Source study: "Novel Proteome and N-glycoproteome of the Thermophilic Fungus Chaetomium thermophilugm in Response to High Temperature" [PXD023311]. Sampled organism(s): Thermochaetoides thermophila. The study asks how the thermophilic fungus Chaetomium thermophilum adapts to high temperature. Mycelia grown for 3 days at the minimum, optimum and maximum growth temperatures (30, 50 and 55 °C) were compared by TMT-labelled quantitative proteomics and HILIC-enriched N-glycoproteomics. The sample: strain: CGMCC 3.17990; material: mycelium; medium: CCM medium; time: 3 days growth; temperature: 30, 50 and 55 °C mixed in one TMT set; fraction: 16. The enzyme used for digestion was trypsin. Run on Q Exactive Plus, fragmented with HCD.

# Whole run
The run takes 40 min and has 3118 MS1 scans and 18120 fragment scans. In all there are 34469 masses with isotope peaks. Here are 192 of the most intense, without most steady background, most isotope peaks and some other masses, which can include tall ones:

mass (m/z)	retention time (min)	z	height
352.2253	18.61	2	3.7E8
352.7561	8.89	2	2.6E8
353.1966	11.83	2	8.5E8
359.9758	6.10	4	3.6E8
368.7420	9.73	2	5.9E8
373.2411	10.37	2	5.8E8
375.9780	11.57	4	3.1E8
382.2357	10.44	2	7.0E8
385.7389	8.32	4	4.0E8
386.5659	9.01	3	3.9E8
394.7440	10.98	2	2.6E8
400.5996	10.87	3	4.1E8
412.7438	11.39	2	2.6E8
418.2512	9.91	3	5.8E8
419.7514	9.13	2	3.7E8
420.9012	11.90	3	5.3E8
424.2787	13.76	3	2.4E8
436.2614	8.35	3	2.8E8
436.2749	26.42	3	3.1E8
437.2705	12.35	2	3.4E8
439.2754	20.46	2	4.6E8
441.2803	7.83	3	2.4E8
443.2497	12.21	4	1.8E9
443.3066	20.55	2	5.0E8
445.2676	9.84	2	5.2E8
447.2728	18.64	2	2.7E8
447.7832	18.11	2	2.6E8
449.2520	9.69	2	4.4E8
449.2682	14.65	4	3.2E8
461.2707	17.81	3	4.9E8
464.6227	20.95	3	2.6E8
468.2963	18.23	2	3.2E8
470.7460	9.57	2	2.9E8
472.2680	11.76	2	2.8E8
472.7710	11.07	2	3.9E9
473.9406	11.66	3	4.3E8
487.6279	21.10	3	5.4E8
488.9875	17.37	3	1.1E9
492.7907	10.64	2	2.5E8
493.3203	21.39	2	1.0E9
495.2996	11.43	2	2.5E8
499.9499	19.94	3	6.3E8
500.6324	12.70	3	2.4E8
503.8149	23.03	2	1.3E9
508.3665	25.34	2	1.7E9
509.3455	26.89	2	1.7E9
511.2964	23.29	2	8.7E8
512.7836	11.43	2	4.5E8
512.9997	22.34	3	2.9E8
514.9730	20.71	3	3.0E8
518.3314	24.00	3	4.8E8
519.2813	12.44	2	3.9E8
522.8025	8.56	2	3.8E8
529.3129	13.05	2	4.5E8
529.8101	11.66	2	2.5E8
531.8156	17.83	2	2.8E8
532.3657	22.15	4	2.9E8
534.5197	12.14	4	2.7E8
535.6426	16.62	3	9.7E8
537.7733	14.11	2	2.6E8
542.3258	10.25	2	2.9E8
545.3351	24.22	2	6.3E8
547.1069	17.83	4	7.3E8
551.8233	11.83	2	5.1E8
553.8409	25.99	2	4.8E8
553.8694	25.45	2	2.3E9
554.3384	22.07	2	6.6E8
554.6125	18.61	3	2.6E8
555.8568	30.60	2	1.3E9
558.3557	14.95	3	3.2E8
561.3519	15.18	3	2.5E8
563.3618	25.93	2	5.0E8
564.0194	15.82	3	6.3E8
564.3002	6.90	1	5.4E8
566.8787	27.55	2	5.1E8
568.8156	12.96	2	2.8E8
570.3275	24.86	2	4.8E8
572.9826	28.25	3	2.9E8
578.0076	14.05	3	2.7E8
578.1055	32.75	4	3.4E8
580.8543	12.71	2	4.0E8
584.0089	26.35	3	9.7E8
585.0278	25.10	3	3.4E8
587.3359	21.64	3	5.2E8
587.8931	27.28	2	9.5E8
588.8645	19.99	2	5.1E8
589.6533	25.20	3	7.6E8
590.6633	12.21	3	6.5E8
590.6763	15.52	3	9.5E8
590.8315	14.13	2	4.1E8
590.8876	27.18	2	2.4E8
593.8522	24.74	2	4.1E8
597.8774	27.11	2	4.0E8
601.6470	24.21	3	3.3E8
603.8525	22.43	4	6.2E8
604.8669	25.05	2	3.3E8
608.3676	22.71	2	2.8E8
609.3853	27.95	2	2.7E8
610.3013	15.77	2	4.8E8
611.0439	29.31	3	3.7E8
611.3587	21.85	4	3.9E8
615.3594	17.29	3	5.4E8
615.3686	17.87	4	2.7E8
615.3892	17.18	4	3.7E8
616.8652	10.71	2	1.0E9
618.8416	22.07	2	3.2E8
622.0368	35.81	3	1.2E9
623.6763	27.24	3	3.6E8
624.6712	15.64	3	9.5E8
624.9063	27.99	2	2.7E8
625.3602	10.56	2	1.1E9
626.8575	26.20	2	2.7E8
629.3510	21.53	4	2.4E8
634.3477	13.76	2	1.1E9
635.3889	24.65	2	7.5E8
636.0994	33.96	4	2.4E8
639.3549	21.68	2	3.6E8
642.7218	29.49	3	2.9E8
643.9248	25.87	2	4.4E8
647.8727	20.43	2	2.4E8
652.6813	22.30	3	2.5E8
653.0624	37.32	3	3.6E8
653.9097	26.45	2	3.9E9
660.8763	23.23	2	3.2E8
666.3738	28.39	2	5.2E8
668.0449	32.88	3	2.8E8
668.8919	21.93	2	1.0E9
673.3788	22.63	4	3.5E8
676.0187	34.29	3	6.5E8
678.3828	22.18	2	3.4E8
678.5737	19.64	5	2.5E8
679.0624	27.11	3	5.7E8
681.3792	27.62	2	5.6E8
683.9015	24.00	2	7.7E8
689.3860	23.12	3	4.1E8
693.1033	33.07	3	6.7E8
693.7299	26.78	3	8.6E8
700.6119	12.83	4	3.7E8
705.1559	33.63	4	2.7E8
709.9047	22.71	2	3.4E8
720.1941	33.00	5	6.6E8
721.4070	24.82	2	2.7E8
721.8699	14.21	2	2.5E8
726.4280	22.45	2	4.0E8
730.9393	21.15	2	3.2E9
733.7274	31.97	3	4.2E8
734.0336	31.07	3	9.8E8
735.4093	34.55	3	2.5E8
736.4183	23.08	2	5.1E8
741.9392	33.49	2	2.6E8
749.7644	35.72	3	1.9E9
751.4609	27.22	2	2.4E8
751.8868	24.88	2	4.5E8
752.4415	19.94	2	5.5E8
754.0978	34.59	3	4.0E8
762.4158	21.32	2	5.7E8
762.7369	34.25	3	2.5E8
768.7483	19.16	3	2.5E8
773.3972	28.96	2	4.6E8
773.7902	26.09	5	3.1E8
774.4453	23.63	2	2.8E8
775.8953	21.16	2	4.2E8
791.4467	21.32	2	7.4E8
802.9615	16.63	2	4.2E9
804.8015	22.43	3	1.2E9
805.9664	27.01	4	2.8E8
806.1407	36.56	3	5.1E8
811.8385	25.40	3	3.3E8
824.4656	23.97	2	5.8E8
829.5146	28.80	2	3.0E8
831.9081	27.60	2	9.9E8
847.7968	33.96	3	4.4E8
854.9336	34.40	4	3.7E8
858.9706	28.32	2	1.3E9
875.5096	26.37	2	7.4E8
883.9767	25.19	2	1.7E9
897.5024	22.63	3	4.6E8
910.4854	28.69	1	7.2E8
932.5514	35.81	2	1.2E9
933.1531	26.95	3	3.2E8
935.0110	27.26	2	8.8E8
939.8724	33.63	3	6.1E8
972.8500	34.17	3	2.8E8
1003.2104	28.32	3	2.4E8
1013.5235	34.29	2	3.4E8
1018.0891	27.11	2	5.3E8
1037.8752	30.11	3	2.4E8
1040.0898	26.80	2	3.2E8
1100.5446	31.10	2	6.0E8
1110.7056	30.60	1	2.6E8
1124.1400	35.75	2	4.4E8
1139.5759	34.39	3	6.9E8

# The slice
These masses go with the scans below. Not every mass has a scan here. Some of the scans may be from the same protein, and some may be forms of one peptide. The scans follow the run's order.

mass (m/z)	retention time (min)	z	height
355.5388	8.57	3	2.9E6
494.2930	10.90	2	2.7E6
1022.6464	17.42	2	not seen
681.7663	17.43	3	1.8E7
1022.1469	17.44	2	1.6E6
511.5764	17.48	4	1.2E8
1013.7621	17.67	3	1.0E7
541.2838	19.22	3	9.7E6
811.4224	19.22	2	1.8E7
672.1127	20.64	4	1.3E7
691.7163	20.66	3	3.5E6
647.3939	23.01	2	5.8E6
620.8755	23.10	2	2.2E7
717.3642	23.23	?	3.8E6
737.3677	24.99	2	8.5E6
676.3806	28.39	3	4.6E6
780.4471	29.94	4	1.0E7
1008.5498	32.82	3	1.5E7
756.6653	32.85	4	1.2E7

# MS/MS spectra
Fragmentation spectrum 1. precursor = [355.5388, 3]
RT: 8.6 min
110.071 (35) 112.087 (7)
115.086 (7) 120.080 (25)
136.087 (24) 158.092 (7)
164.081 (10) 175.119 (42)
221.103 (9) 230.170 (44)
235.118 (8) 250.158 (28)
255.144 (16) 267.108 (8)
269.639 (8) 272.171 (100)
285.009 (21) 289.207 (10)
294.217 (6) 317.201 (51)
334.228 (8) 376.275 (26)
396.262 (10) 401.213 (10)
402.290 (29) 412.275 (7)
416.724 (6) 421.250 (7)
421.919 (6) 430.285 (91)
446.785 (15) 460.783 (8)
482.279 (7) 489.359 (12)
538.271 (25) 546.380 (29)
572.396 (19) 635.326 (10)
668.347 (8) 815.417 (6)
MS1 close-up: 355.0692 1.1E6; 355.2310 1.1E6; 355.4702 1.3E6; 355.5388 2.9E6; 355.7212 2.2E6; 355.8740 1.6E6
Peak labels: Imm-H (110.071); Imm-R-17 (112.087); y1-17 (158.092); y1 (175.119); cleaved tag (230.170); internal-PH (235.118); y2-17 (255.144); internal-HE (267.108); y4^2 (269.639); y2 (272.171); a1 (289.207); b1 (317.201); y3 (401.213); a2 (402.290); b2-18 (412.275); b2 (430.285); y4 (538.271); y5 (635.326)
Putative peptide: [TMT6plex]-SIPHEPR (99%)
Protein: 60S ribosomal protein L25-like protein (CTHT_0023650, G0S507, Chaetomium thermophilum)

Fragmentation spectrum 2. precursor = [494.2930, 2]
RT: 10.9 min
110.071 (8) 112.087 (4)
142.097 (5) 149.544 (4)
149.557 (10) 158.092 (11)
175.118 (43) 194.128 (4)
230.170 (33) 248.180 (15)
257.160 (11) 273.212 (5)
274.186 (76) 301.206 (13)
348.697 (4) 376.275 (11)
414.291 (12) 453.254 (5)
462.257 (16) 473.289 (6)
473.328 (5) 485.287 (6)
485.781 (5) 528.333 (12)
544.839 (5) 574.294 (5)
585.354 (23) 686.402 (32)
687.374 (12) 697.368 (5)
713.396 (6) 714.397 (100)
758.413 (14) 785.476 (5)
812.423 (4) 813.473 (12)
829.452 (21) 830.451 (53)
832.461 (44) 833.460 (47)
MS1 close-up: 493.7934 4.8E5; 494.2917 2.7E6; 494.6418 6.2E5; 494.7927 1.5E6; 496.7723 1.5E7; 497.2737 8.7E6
Peak labels: Imm-R-17 (112.087); y1-17 (158.092); y1 (175.118); cleaved tag (230.170); y2-17 (257.160); a1 (273.212); y2 (274.186); b1 (301.206); b2 (414.291); precursor-18^2 (485.287); precursor-17^2 (485.781); b3 (528.333); y5 (574.294); b4 (585.354); a5 (686.402); y6 (687.374); b5-17 (697.368); b5 (714.397); b6 (813.473)
Putative peptide: [TMT6plex]-ALNGEVR (99%)
Protein: Mitochondrial respiratory chain complexes assembly protein rca1-like protein (CTHT_0029080, G0S820, Chaetomium thermophilum)

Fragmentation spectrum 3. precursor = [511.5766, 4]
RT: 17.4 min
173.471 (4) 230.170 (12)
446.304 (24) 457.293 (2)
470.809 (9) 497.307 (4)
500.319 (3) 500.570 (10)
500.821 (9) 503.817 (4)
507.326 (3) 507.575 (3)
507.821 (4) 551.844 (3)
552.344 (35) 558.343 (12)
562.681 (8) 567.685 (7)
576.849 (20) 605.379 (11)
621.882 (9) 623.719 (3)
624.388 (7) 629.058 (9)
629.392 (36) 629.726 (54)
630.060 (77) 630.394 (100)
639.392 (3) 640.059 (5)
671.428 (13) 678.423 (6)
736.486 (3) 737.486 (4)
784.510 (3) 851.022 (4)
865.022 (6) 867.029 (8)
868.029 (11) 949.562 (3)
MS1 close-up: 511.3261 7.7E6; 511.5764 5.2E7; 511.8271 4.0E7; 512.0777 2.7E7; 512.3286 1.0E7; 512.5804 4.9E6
Peak labels: cleaved tag (230.170); y4^2 (446.304); b2 (457.293); b6^2 (470.809); y5^2 (503.817); y6^2 (552.344); b3 (558.343); y11^3 (567.685); b8^2 (576.849); y7-17^2 (621.882); y7^2 (630.394); b4 (671.428); y8-17^2 (678.423); b5 (784.510); y11^2 (851.022)
Putative peptide: [TMT6plex]-INTLIRPDGTK[TMT6plex]K[TMT6plex] (99%)
Protein: 60S ribosomal protein L25-like protein (CTHT_0023650, G0S507, Chaetomium thermophilum)

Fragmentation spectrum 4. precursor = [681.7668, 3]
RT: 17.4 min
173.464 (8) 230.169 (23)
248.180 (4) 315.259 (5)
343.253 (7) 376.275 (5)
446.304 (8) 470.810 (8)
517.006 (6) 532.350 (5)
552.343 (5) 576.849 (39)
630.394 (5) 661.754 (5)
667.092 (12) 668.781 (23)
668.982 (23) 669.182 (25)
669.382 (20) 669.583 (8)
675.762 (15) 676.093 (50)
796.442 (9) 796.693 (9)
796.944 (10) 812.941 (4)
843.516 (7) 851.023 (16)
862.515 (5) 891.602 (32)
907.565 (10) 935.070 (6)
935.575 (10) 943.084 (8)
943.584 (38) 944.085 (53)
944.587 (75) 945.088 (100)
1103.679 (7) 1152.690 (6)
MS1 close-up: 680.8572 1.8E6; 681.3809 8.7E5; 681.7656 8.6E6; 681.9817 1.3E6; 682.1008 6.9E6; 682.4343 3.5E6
Same neutral mass as scan 3, in a different charge state and at about the same time. Recurring here: scan 3's b6^2, b8^2, y4^2, y6^2, y7^2 and y11^2.
Peak labels: cleaved tag (230.169); a1 (315.259); b1 (343.253); y1 (376.275); y4^2 (446.304); b6^2 (470.810); y6^2 (552.343); b8^2 (576.849); y7^2 (630.394); precursor-18^3 (675.762); precursor-17^3 (676.093); y11^2 (851.023); y4 (891.602); y6 (1103.679); b8 (1152.690)
Putative peptide: [TMT6plex]-INTLIRPDGTK[TMT6plex]K[TMT6plex] (90%)
Protein: 60S ribosomal protein L25-like protein (CTHT_0023650, G0S507, Chaetomium thermophilum)

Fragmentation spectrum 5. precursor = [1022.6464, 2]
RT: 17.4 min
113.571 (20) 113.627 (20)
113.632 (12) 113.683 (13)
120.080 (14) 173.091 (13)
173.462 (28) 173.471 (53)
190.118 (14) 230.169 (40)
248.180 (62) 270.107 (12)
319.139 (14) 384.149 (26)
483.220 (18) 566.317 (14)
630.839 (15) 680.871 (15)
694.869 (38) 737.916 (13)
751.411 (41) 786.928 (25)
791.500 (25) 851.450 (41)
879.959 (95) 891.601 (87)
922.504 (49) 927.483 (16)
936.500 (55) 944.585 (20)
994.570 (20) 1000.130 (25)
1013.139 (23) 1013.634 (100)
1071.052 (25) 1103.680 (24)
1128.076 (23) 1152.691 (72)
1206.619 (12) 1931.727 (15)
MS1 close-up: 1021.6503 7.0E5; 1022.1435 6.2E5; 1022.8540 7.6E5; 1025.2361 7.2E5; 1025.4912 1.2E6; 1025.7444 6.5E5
Peak labels: cleaved tag (230.169); internal-PDG (270.107); y4 (891.601); precursor-18^2 (1013.139); precursor-17^2 (1013.634); y6 (1103.680); b8 (1152.691)
Putative peptide: [TMT6plex]-INTLIRPDGTK[TMT6plex]K[TMT6plex] picked at isotope +1 (40%)
Protein: 60S ribosomal protein L25-like protein (CTHT_0023650, G0S507, Chaetomium thermophilum), if the peptide is right

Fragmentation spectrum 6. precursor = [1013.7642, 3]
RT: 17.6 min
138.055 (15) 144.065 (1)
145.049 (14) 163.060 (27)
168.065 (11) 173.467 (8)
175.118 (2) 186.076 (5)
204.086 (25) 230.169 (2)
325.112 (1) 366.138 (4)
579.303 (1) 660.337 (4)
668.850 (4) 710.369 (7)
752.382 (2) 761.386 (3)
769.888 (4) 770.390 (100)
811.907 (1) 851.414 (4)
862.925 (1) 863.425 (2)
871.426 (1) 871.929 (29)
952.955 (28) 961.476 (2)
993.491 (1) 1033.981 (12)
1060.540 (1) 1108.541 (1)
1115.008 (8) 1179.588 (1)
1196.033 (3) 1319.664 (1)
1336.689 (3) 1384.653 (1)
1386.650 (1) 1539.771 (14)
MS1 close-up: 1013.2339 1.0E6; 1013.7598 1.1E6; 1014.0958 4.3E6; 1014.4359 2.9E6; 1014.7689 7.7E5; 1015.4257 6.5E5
Peak labels: ox HexNAc fragment (138.055); ox HexNAc fragment (144.065); ox HexNAc-2H2O (168.065); y1 (175.118); ox HexNAc-H2O (186.076); ox HexNAc (204.086); cleaved tag (230.169); ox HexHexNAc (366.138); y4 (579.303); Y0^2 (668.850); Y1^2 (770.390); Y2^2 (871.929); Y3^2 (952.955); y9 (993.491); Y4^2 (1033.981); Y5^2 (1115.008); Y0 (1336.689); Y1 (1539.771)
Putative peptide: [TMT6plex]-N[Glycan:HexNAc2Hex8]ASNAAFAWR (90%)
Protein: Putative FAD binding protein (CTHT_0046740, G0S9Q6, Chaetomium thermophilum)

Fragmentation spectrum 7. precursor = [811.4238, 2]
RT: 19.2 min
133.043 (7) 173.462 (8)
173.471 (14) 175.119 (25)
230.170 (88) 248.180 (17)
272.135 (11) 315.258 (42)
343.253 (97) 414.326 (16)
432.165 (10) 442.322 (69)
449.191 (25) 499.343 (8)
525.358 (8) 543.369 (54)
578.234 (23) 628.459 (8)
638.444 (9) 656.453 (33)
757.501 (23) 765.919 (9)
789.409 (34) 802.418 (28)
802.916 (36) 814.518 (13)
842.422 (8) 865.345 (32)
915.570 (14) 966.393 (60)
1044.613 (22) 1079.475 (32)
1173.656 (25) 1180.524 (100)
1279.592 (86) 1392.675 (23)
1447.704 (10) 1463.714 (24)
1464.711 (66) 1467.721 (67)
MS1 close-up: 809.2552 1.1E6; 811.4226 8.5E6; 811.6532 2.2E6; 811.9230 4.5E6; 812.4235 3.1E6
Peak labels: Imm-C(cam) (133.043); y1 (175.119); cleaved tag (230.170); y2-17 (272.135); a1 (315.258); b1 (343.253); a2 (414.326); y3-17 (432.165); b2 (442.322); y3 (449.191); b3-18 (525.358); b3 (543.369); y4 (578.234); a4 (628.459); b4-18 (638.444); b4 (656.453); b5 (757.501); precursor-18^2 (802.418); precursor-17^2 (802.916); b6 (814.518); y7 (865.345); b7 (915.570); y8 (966.393); b8 (1044.613); y9 (1079.475); b9 (1173.656); y10 (1180.524); y11 (1279.592)
Putative peptide: [TMT6plex]-LVTITGTEEC[Carbamidomethyl]NR (99%)
Protein: Putative pab1-binding protein (CTHT_0061050, G0SF74, Chaetomium thermophilum)

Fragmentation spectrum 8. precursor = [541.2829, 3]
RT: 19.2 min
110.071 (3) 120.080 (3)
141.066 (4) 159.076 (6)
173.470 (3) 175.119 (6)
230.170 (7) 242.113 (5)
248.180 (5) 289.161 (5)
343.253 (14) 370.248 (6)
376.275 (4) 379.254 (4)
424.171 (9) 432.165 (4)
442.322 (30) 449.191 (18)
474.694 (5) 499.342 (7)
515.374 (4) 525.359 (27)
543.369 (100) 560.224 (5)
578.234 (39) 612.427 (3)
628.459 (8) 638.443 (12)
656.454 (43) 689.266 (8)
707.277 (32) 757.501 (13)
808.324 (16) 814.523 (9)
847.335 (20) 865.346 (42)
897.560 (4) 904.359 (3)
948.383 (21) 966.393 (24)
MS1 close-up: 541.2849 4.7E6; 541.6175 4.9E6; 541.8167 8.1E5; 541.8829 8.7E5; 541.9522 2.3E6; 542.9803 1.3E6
The same neutral mass as scan 7, at another charge and at about the same time. Shared peaks include that scan's b4, b5, b6, y1, y3, y4, y7 and y8.
Peak labels: internal-TG-18 (141.066); internal-TG (159.076); y1 (175.119); cleaved tag (230.170); y2 (289.161); b1 (343.253); y7-18^2 (424.171); y3-17 (432.165); b2 (442.322); y3 (449.191); y8-18^2 (474.694); a3 (515.374); b3-18 (525.359); b3 (543.369); y4-18 (560.224); y4 (578.234); a4 (628.459); b4-18 (638.443); b4 (656.454); y5-18 (689.266); y5 (707.277); b5 (757.501); y6 (808.324); b6 (814.523); y7-18 (847.335); y7 (865.346); b7-18 (897.560); y8-18 (948.383); y8 (966.393)
Putative peptide: [TMT6plex]-LVTITGTEEC[Carbamidomethyl]NR (99%)
Protein: Putative pab1-binding protein (CTHT_0061050, G0SF74, Chaetomium thermophilum)

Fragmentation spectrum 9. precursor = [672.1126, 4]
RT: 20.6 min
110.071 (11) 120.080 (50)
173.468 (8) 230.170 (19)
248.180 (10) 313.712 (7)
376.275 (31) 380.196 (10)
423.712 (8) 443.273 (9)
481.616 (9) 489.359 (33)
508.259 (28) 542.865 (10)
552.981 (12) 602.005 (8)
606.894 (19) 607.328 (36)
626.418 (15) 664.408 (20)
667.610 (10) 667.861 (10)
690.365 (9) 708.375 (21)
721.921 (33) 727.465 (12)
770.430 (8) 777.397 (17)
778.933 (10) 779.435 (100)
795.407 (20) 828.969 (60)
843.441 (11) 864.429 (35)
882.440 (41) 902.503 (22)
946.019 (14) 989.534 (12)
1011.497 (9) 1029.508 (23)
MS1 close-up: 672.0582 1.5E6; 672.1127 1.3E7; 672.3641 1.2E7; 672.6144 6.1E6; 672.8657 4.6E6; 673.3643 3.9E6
Peak labels: Imm-H (110.071); Imm-F (120.080); cleaved tag (230.170); y3^2 (313.712); y1 (376.275); y7^3 (443.273); y8^3 (481.616); y2 (489.359); b2 (508.259); y5^2 (542.865); y10^3 (552.981); y11^3 (602.005); y6^2 (606.894); b3 (607.328); y3 (626.418); y7^2 (664.408); precursor-18^4 (667.610); precursor-17^4 (667.861); b4-18 (690.365); b4 (708.375); y8^2 (721.921); y4 (727.465); y9-18^2 (770.430); b5-18 (777.397); y9^2 (779.435); b5 (795.407); y10^2 (828.969); b6-18 (864.429); b6 (882.440); y11^2 (902.503); y12^2 (946.019); y13^2 (989.534); b7-18 (1011.497); b7 (1029.508)
Putative peptide: [TMT6plex]-YDVTSSFVDDDQK[TMT6plex]THLK[TMT6plex] (99%)
Protein: Rho GDP-dissociation inhibitor-like protein (CTHT_0036910, G0S7N0, Chaetomium thermophilum)

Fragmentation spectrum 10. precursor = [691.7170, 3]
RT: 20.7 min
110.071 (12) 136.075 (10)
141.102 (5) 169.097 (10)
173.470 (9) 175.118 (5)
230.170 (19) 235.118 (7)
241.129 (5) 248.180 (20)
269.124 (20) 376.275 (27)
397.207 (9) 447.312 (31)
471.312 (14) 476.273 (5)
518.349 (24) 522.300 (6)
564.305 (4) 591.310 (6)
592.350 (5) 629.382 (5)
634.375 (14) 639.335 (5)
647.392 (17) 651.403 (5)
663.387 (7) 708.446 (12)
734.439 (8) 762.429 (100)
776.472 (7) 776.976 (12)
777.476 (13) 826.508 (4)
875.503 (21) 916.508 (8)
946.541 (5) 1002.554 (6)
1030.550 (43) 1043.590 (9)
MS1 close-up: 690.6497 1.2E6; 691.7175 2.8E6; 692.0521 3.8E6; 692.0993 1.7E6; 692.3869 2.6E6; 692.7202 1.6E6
Peak labels: Imm-Y (136.075); internal-PA-28 (141.102); internal-PA (169.097); cleaved tag (230.170); internal-PGN (269.124); y1 (376.275); internal-PALD (397.207); y2 (447.312); b2 (471.312); y3 (518.349); y8^2 (522.300); y4-18 (629.382); b3 (634.375); y4 (647.392); a4 (734.439); b4 (762.429); y6 (875.503); b6 (916.508); y7 (946.541); a7 (1002.554); b7 (1030.550); y8 (1043.590)
Putative peptide: [TMT6plex]-IQYQPGNPALDEAAK[TMT6plex] (99%)
Protein: Putative FAD binding protein (CTHT_0046740, G0S9Q6, Chaetomium thermophilum)

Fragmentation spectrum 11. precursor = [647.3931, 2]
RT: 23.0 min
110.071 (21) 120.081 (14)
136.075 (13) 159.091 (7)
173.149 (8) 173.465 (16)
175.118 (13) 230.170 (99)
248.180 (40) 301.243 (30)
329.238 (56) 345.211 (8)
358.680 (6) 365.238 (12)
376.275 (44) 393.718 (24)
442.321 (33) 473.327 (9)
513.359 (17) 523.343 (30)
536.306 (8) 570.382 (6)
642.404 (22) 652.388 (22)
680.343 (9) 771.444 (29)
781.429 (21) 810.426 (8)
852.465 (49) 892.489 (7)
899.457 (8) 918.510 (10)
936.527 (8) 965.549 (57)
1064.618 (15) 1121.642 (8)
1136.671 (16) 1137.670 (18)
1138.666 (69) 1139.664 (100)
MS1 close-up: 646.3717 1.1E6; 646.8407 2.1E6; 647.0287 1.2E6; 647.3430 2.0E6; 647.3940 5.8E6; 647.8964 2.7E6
Peak labels: Imm-F (120.081); cleaved tag (230.170); a1 (301.243); b1 (329.238); y1 (376.275); b2 (442.321); b3 (513.359); y2 (523.343); b4 (642.404); y3 (652.388); b5 (771.444); y4 (781.429); y5 (852.465); b6 (918.510); y6 (965.549)
Putative peptide: [TMT6plex]-VIAEEFK[TMT6plex] (99%)
Protein: ATPase-like protein (CTHT_0069260, G0SHA0, Chaetomium thermophilum)

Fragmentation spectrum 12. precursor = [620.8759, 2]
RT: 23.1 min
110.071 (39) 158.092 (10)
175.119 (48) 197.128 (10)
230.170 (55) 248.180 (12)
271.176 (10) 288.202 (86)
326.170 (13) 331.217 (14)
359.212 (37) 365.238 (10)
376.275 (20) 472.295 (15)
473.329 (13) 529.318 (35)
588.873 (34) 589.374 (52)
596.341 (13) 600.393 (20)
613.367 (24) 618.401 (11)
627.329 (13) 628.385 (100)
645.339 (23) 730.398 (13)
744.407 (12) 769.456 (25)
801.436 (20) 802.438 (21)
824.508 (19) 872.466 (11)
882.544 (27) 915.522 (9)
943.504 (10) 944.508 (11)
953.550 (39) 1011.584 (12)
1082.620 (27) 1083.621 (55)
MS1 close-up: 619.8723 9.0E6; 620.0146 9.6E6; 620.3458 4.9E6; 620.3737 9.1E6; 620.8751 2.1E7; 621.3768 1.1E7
Peak labels: y1-17 (158.092); y1 (175.119); internal-VP (197.128); cleaved tag (230.170); y2-17 (271.176); y2 (288.202); internal-PVE (326.170); a1 (331.217); b1 (359.212); b2 (472.295); b3 (529.318); y5-17 (596.341); a4 (600.393); y5 (613.367); b4 (628.385); y7 (769.456); b6 (824.508); y8 (882.544); b7 (953.550)
Putative peptide: [TMT6plex]-EIGVPVELR (99%)
Protein: Mitochondrial respiratory chain complexes assembly protein rca1-like protein (CTHT_0029080, G0S820, Chaetomium thermophilum)

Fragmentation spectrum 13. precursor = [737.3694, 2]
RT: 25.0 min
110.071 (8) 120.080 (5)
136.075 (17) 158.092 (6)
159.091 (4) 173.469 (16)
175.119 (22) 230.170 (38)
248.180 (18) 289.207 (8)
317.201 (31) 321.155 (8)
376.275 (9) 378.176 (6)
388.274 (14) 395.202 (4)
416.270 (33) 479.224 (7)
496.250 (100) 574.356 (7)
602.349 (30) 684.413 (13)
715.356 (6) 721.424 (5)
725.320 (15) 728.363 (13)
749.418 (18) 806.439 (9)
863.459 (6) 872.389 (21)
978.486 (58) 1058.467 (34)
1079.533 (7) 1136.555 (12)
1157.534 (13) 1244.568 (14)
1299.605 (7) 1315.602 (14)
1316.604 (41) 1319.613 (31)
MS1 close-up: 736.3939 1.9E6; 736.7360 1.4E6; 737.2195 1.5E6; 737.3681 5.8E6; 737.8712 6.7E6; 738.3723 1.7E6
Peak labels: Imm-F (120.080); Imm-Y (136.075); y1-17 (158.092); Imm-W (159.091); y1 (175.119); cleaved tag (230.170); a1 (289.207); b1 (317.201); y2-17 (321.155); y3-17 (378.176); a2 (388.274); y3 (395.202); b2 (416.270); y4-17 (479.224); y4 (496.250); a3 (574.356); b3 (602.349); a4 (721.424); y7 (725.320); precursor-18^2 (728.363); b4 (749.418); b5 (806.439); b6 (863.459); y8 (872.389); b7 (978.486); y9 (1058.467); b8 (1079.533); b9 (1136.555); y10 (1157.534)
Putative peptide: [TMT6plex]-SVWFGGDTGYR (99%)
Protein: Metallo-beta-lactamase domain-containing protein (CTHT_0035210, G0S6Q4, Chaetomium thermophilum)

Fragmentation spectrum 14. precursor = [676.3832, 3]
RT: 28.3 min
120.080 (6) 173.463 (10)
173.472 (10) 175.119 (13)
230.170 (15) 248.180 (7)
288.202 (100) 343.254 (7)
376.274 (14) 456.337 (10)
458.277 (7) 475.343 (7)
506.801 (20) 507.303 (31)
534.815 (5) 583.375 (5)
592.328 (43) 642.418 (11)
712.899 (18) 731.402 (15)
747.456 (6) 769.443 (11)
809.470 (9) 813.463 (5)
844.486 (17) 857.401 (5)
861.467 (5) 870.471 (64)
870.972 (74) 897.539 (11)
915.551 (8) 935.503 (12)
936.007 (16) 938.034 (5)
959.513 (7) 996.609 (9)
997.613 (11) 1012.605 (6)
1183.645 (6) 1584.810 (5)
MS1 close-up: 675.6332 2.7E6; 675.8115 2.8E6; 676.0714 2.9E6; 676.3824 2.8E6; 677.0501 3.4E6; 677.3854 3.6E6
Peak labels: y1 (175.119); cleaved tag (230.170); y2 (288.202); b1 (343.254); b7^2 (534.815); b3-17 (583.375); b8^2 (592.328); b11^2 (712.899); y7 (731.402); b12^2 (769.443); b5-17 (809.470); y8 (844.486); b14-18^2 (861.467); b14^2 (870.471); b14^2+i (870.972); y9 (959.513); b8 (1183.645)
Putative peptide: [TMT6plex]-LTRPELEDIGALSDLR (99%)
Protein: Exocyst complex component Sec8 (CTHT_0061930, G0SE01, Chaetomium thermophilum)

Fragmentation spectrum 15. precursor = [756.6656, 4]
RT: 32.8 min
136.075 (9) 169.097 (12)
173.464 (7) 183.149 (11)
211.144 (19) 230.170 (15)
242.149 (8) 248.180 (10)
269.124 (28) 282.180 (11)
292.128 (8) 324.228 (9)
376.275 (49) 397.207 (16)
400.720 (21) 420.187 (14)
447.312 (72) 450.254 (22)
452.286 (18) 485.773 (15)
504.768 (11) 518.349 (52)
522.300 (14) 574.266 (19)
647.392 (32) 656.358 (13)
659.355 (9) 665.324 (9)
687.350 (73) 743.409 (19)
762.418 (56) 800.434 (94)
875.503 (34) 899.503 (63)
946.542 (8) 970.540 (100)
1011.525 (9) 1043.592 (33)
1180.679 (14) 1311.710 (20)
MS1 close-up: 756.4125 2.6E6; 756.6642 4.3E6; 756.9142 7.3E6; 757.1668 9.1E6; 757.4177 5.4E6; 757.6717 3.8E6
Against scan 10, the neutral mass is about 950.50 Da heavier. Recurring here: that scan's y1, y2, y3, y4, y6, y7, y8 and y8^2.
Peak labels: Imm-Y (136.075); internal-AP (169.097); internal-PL-28 (183.149); internal-PL (211.144); cleaved tag (230.170); internal-IQ (242.149); internal-PGN (269.124); internal-APL (282.180); internal-QY (292.128); internal-PLI (324.228); y1 (376.275); internal-PALD (397.207); internal-QYQ (420.187); y2 (447.312); internal-PLIQ (452.286); y3 (518.349); y8^2 (522.300); b3 (574.266); y4 (647.392); y11^2 (656.358); a4 (659.355); b4 (687.350); internal-PLIQYQ (743.409); y5 (762.418); b5 (800.434); y6 (875.503); b6 (899.503); y7 (946.542); b7 (970.540); y8 (1043.592); b9 (1180.679); y11 (1311.710)
Putative peptide: [TMT6plex]-NDN[Deamidated]LLVAPLIQYQPGNPALDEAAK[TMT6plex] (65%); else [TMT6plex]-N[Deamidated]DNLLVAPLIQYQPGNPALDEAAK[TMT6plex] (35%)
Localization is not certain.
Protein: Putative FAD binding protein (CTHT_0046740, G0S9Q6, Chaetomium thermophilum)

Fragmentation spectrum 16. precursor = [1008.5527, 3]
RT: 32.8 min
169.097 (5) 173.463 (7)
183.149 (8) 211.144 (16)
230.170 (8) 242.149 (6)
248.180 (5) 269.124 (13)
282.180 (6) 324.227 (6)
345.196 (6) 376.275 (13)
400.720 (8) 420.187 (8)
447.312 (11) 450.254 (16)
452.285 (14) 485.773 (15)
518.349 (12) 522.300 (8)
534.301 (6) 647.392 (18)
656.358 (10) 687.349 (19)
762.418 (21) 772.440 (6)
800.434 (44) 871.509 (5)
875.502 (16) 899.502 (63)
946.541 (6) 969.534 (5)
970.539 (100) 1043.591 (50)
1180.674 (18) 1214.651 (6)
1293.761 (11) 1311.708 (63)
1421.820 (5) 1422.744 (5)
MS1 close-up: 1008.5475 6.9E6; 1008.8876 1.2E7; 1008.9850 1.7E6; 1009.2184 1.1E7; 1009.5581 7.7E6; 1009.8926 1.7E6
Against scan 10, this peptide measures about 950.51 Da heavier. Shared peaks include that scan's y1, y2, y3, y4, y6, y7, y8 and y8^2. Shifted by that mass: scan 10's b2 to 1421.820 (b11 here).
Peak labels: internal-AP (169.097); internal-PL-28 (183.149); internal-PL (211.144); cleaved tag (230.170); internal-IQ (242.149); internal-PGN (269.124); internal-APL (282.180); internal-PLI (324.227); b1 (345.196); y1 (376.275); internal-QYQ (420.187); y2 (447.312); internal-PLIQ (452.285); y3 (518.349); y8^2 (522.300); y4 (647.392); y11^2 (656.358); b4 (687.349); y5 (762.418); a5 (772.440); b5 (800.434); a6 (871.509); y6 (875.502); b6 (899.502); y7 (946.541); b7 (970.539); y8 (1043.591); b9 (1180.674); y10 (1214.651); b10 (1293.761); y11 (1311.708); b11 (1421.820); y12-17 (1422.744)
Putative peptide: [TMT6plex]-N[Deamidated]DNLLVAPLIQYQPGNPALDEAAK[TMT6plex] (90%); else [TMT6plex]-NDN[Deamidated]LLVAPLIQYQPGNPALDEAAK[TMT6plex] (10%)
Localization is not certain.
Protein: Putative FAD binding protein (CTHT_0046740, G0S9Q6, Chaetomium thermophilum)

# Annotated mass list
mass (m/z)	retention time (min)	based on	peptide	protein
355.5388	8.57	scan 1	[TMT6plex]-SIPHEPR	60S ribosomal protein L25-like protein (G0S507)
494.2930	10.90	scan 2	[TMT6plex]-ALNGEVR	Mitochondrial respiratory chain complexes assembly protein rca1-like protein (G0S820)
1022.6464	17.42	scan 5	[TMT6plex]-INTLIRPDGTK[TMT6plex]K[TMT6plex] picked at isotope +1 (only a guess)	60S ribosomal protein L25-like protein (G0S507), if the peptide is right
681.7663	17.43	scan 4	[TMT6plex]-INTLIRPDGTK[TMT6plex]K[TMT6plex]	60S ribosomal protein L25-like protein (G0S507)
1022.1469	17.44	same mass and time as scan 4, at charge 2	[TMT6plex]-INTLIRPDGTK[TMT6plex]K[TMT6plex]	60S ribosomal protein L25-like protein (G0S507)
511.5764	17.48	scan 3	[TMT6plex]-INTLIRPDGTK[TMT6plex]K[TMT6plex]	60S ribosomal protein L25-like protein (G0S507)
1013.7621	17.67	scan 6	[TMT6plex]-N[Glycan:HexNAc2Hex8]ASNAAFAWR	Putative FAD binding protein (G0S9Q6)
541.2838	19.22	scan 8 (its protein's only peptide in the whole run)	[TMT6plex]-LVTITGTEEC[Carbamidomethyl]NR	Putative pab1-binding protein (G0SF74) (rests on one peptide)
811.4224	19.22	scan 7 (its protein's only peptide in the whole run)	[TMT6plex]-LVTITGTEEC[Carbamidomethyl]NR	Putative pab1-binding protein (G0SF74) (rests on one peptide)
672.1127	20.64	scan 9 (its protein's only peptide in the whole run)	[TMT6plex]-YDVTSSFVDDDQK[TMT6plex]THLK[TMT6plex]	Rho GDP-dissociation inhibitor-like protein (G0S7N0) (rests on one peptide)
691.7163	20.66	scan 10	[TMT6plex]-IQYQPGNPALDEAAK[TMT6plex]	Putative FAD binding protein (G0S9Q6)
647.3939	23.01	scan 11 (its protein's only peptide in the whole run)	[TMT6plex]-VIAEEFK[TMT6plex]	ATPase-like protein (G0SHA0) (rests on one peptide)
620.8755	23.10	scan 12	[TMT6plex]-EIGVPVELR	Mitochondrial respiratory chain complexes assembly protein rca1-like protein (G0S820)
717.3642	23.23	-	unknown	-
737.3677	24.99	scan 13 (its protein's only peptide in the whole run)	[TMT6plex]-SVWFGGDTGYR	Metallo-beta-lactamase domain-containing protein (G0S6Q4) (rests on one peptide)
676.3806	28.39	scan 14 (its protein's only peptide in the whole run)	[TMT6plex]-LTRPELEDIGALSDLR	Exocyst complex component Sec8 (G0SE01) (rests on one peptide)
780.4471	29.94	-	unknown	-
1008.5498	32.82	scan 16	[TMT6plex]-N[Deamidated]DNLLVAPLIQYQPGNPALDEAAK[TMT6plex] (site uncertain)	Putative FAD binding protein (G0S9Q6)
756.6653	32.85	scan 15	[TMT6plex]-NDN[Deamidated]LLVAPLIQYQPGNPALDEAAK[TMT6plex] (site uncertain)	Putative FAD binding protein (G0S9Q6)

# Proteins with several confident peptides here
- Scans 1, 3 and 4: 2 peptides of 60S ribosomal protein L25-like protein (CTHT_0023650, G0S507, Chaetomium thermophilum). These scans cover residues 63-69 and 123-134 of its 156 residues. Scan 5 may belong here too.
- Scans 2 and 12: 2 peptides of Mitochondrial respiratory chain complexes assembly protein rca1-like protein (CTHT_0029080, G0S820, Chaetomium thermophilum). These scans cover residues 112-120 and 126-132 of its 953 residues.
- Scans 6, 10, 15 and 16: 3 peptides of Putative FAD binding protein (CTHT_0046740, G0S9Q6, Chaetomium thermophilum). These scans cover residues 415-448 of its 514 residues.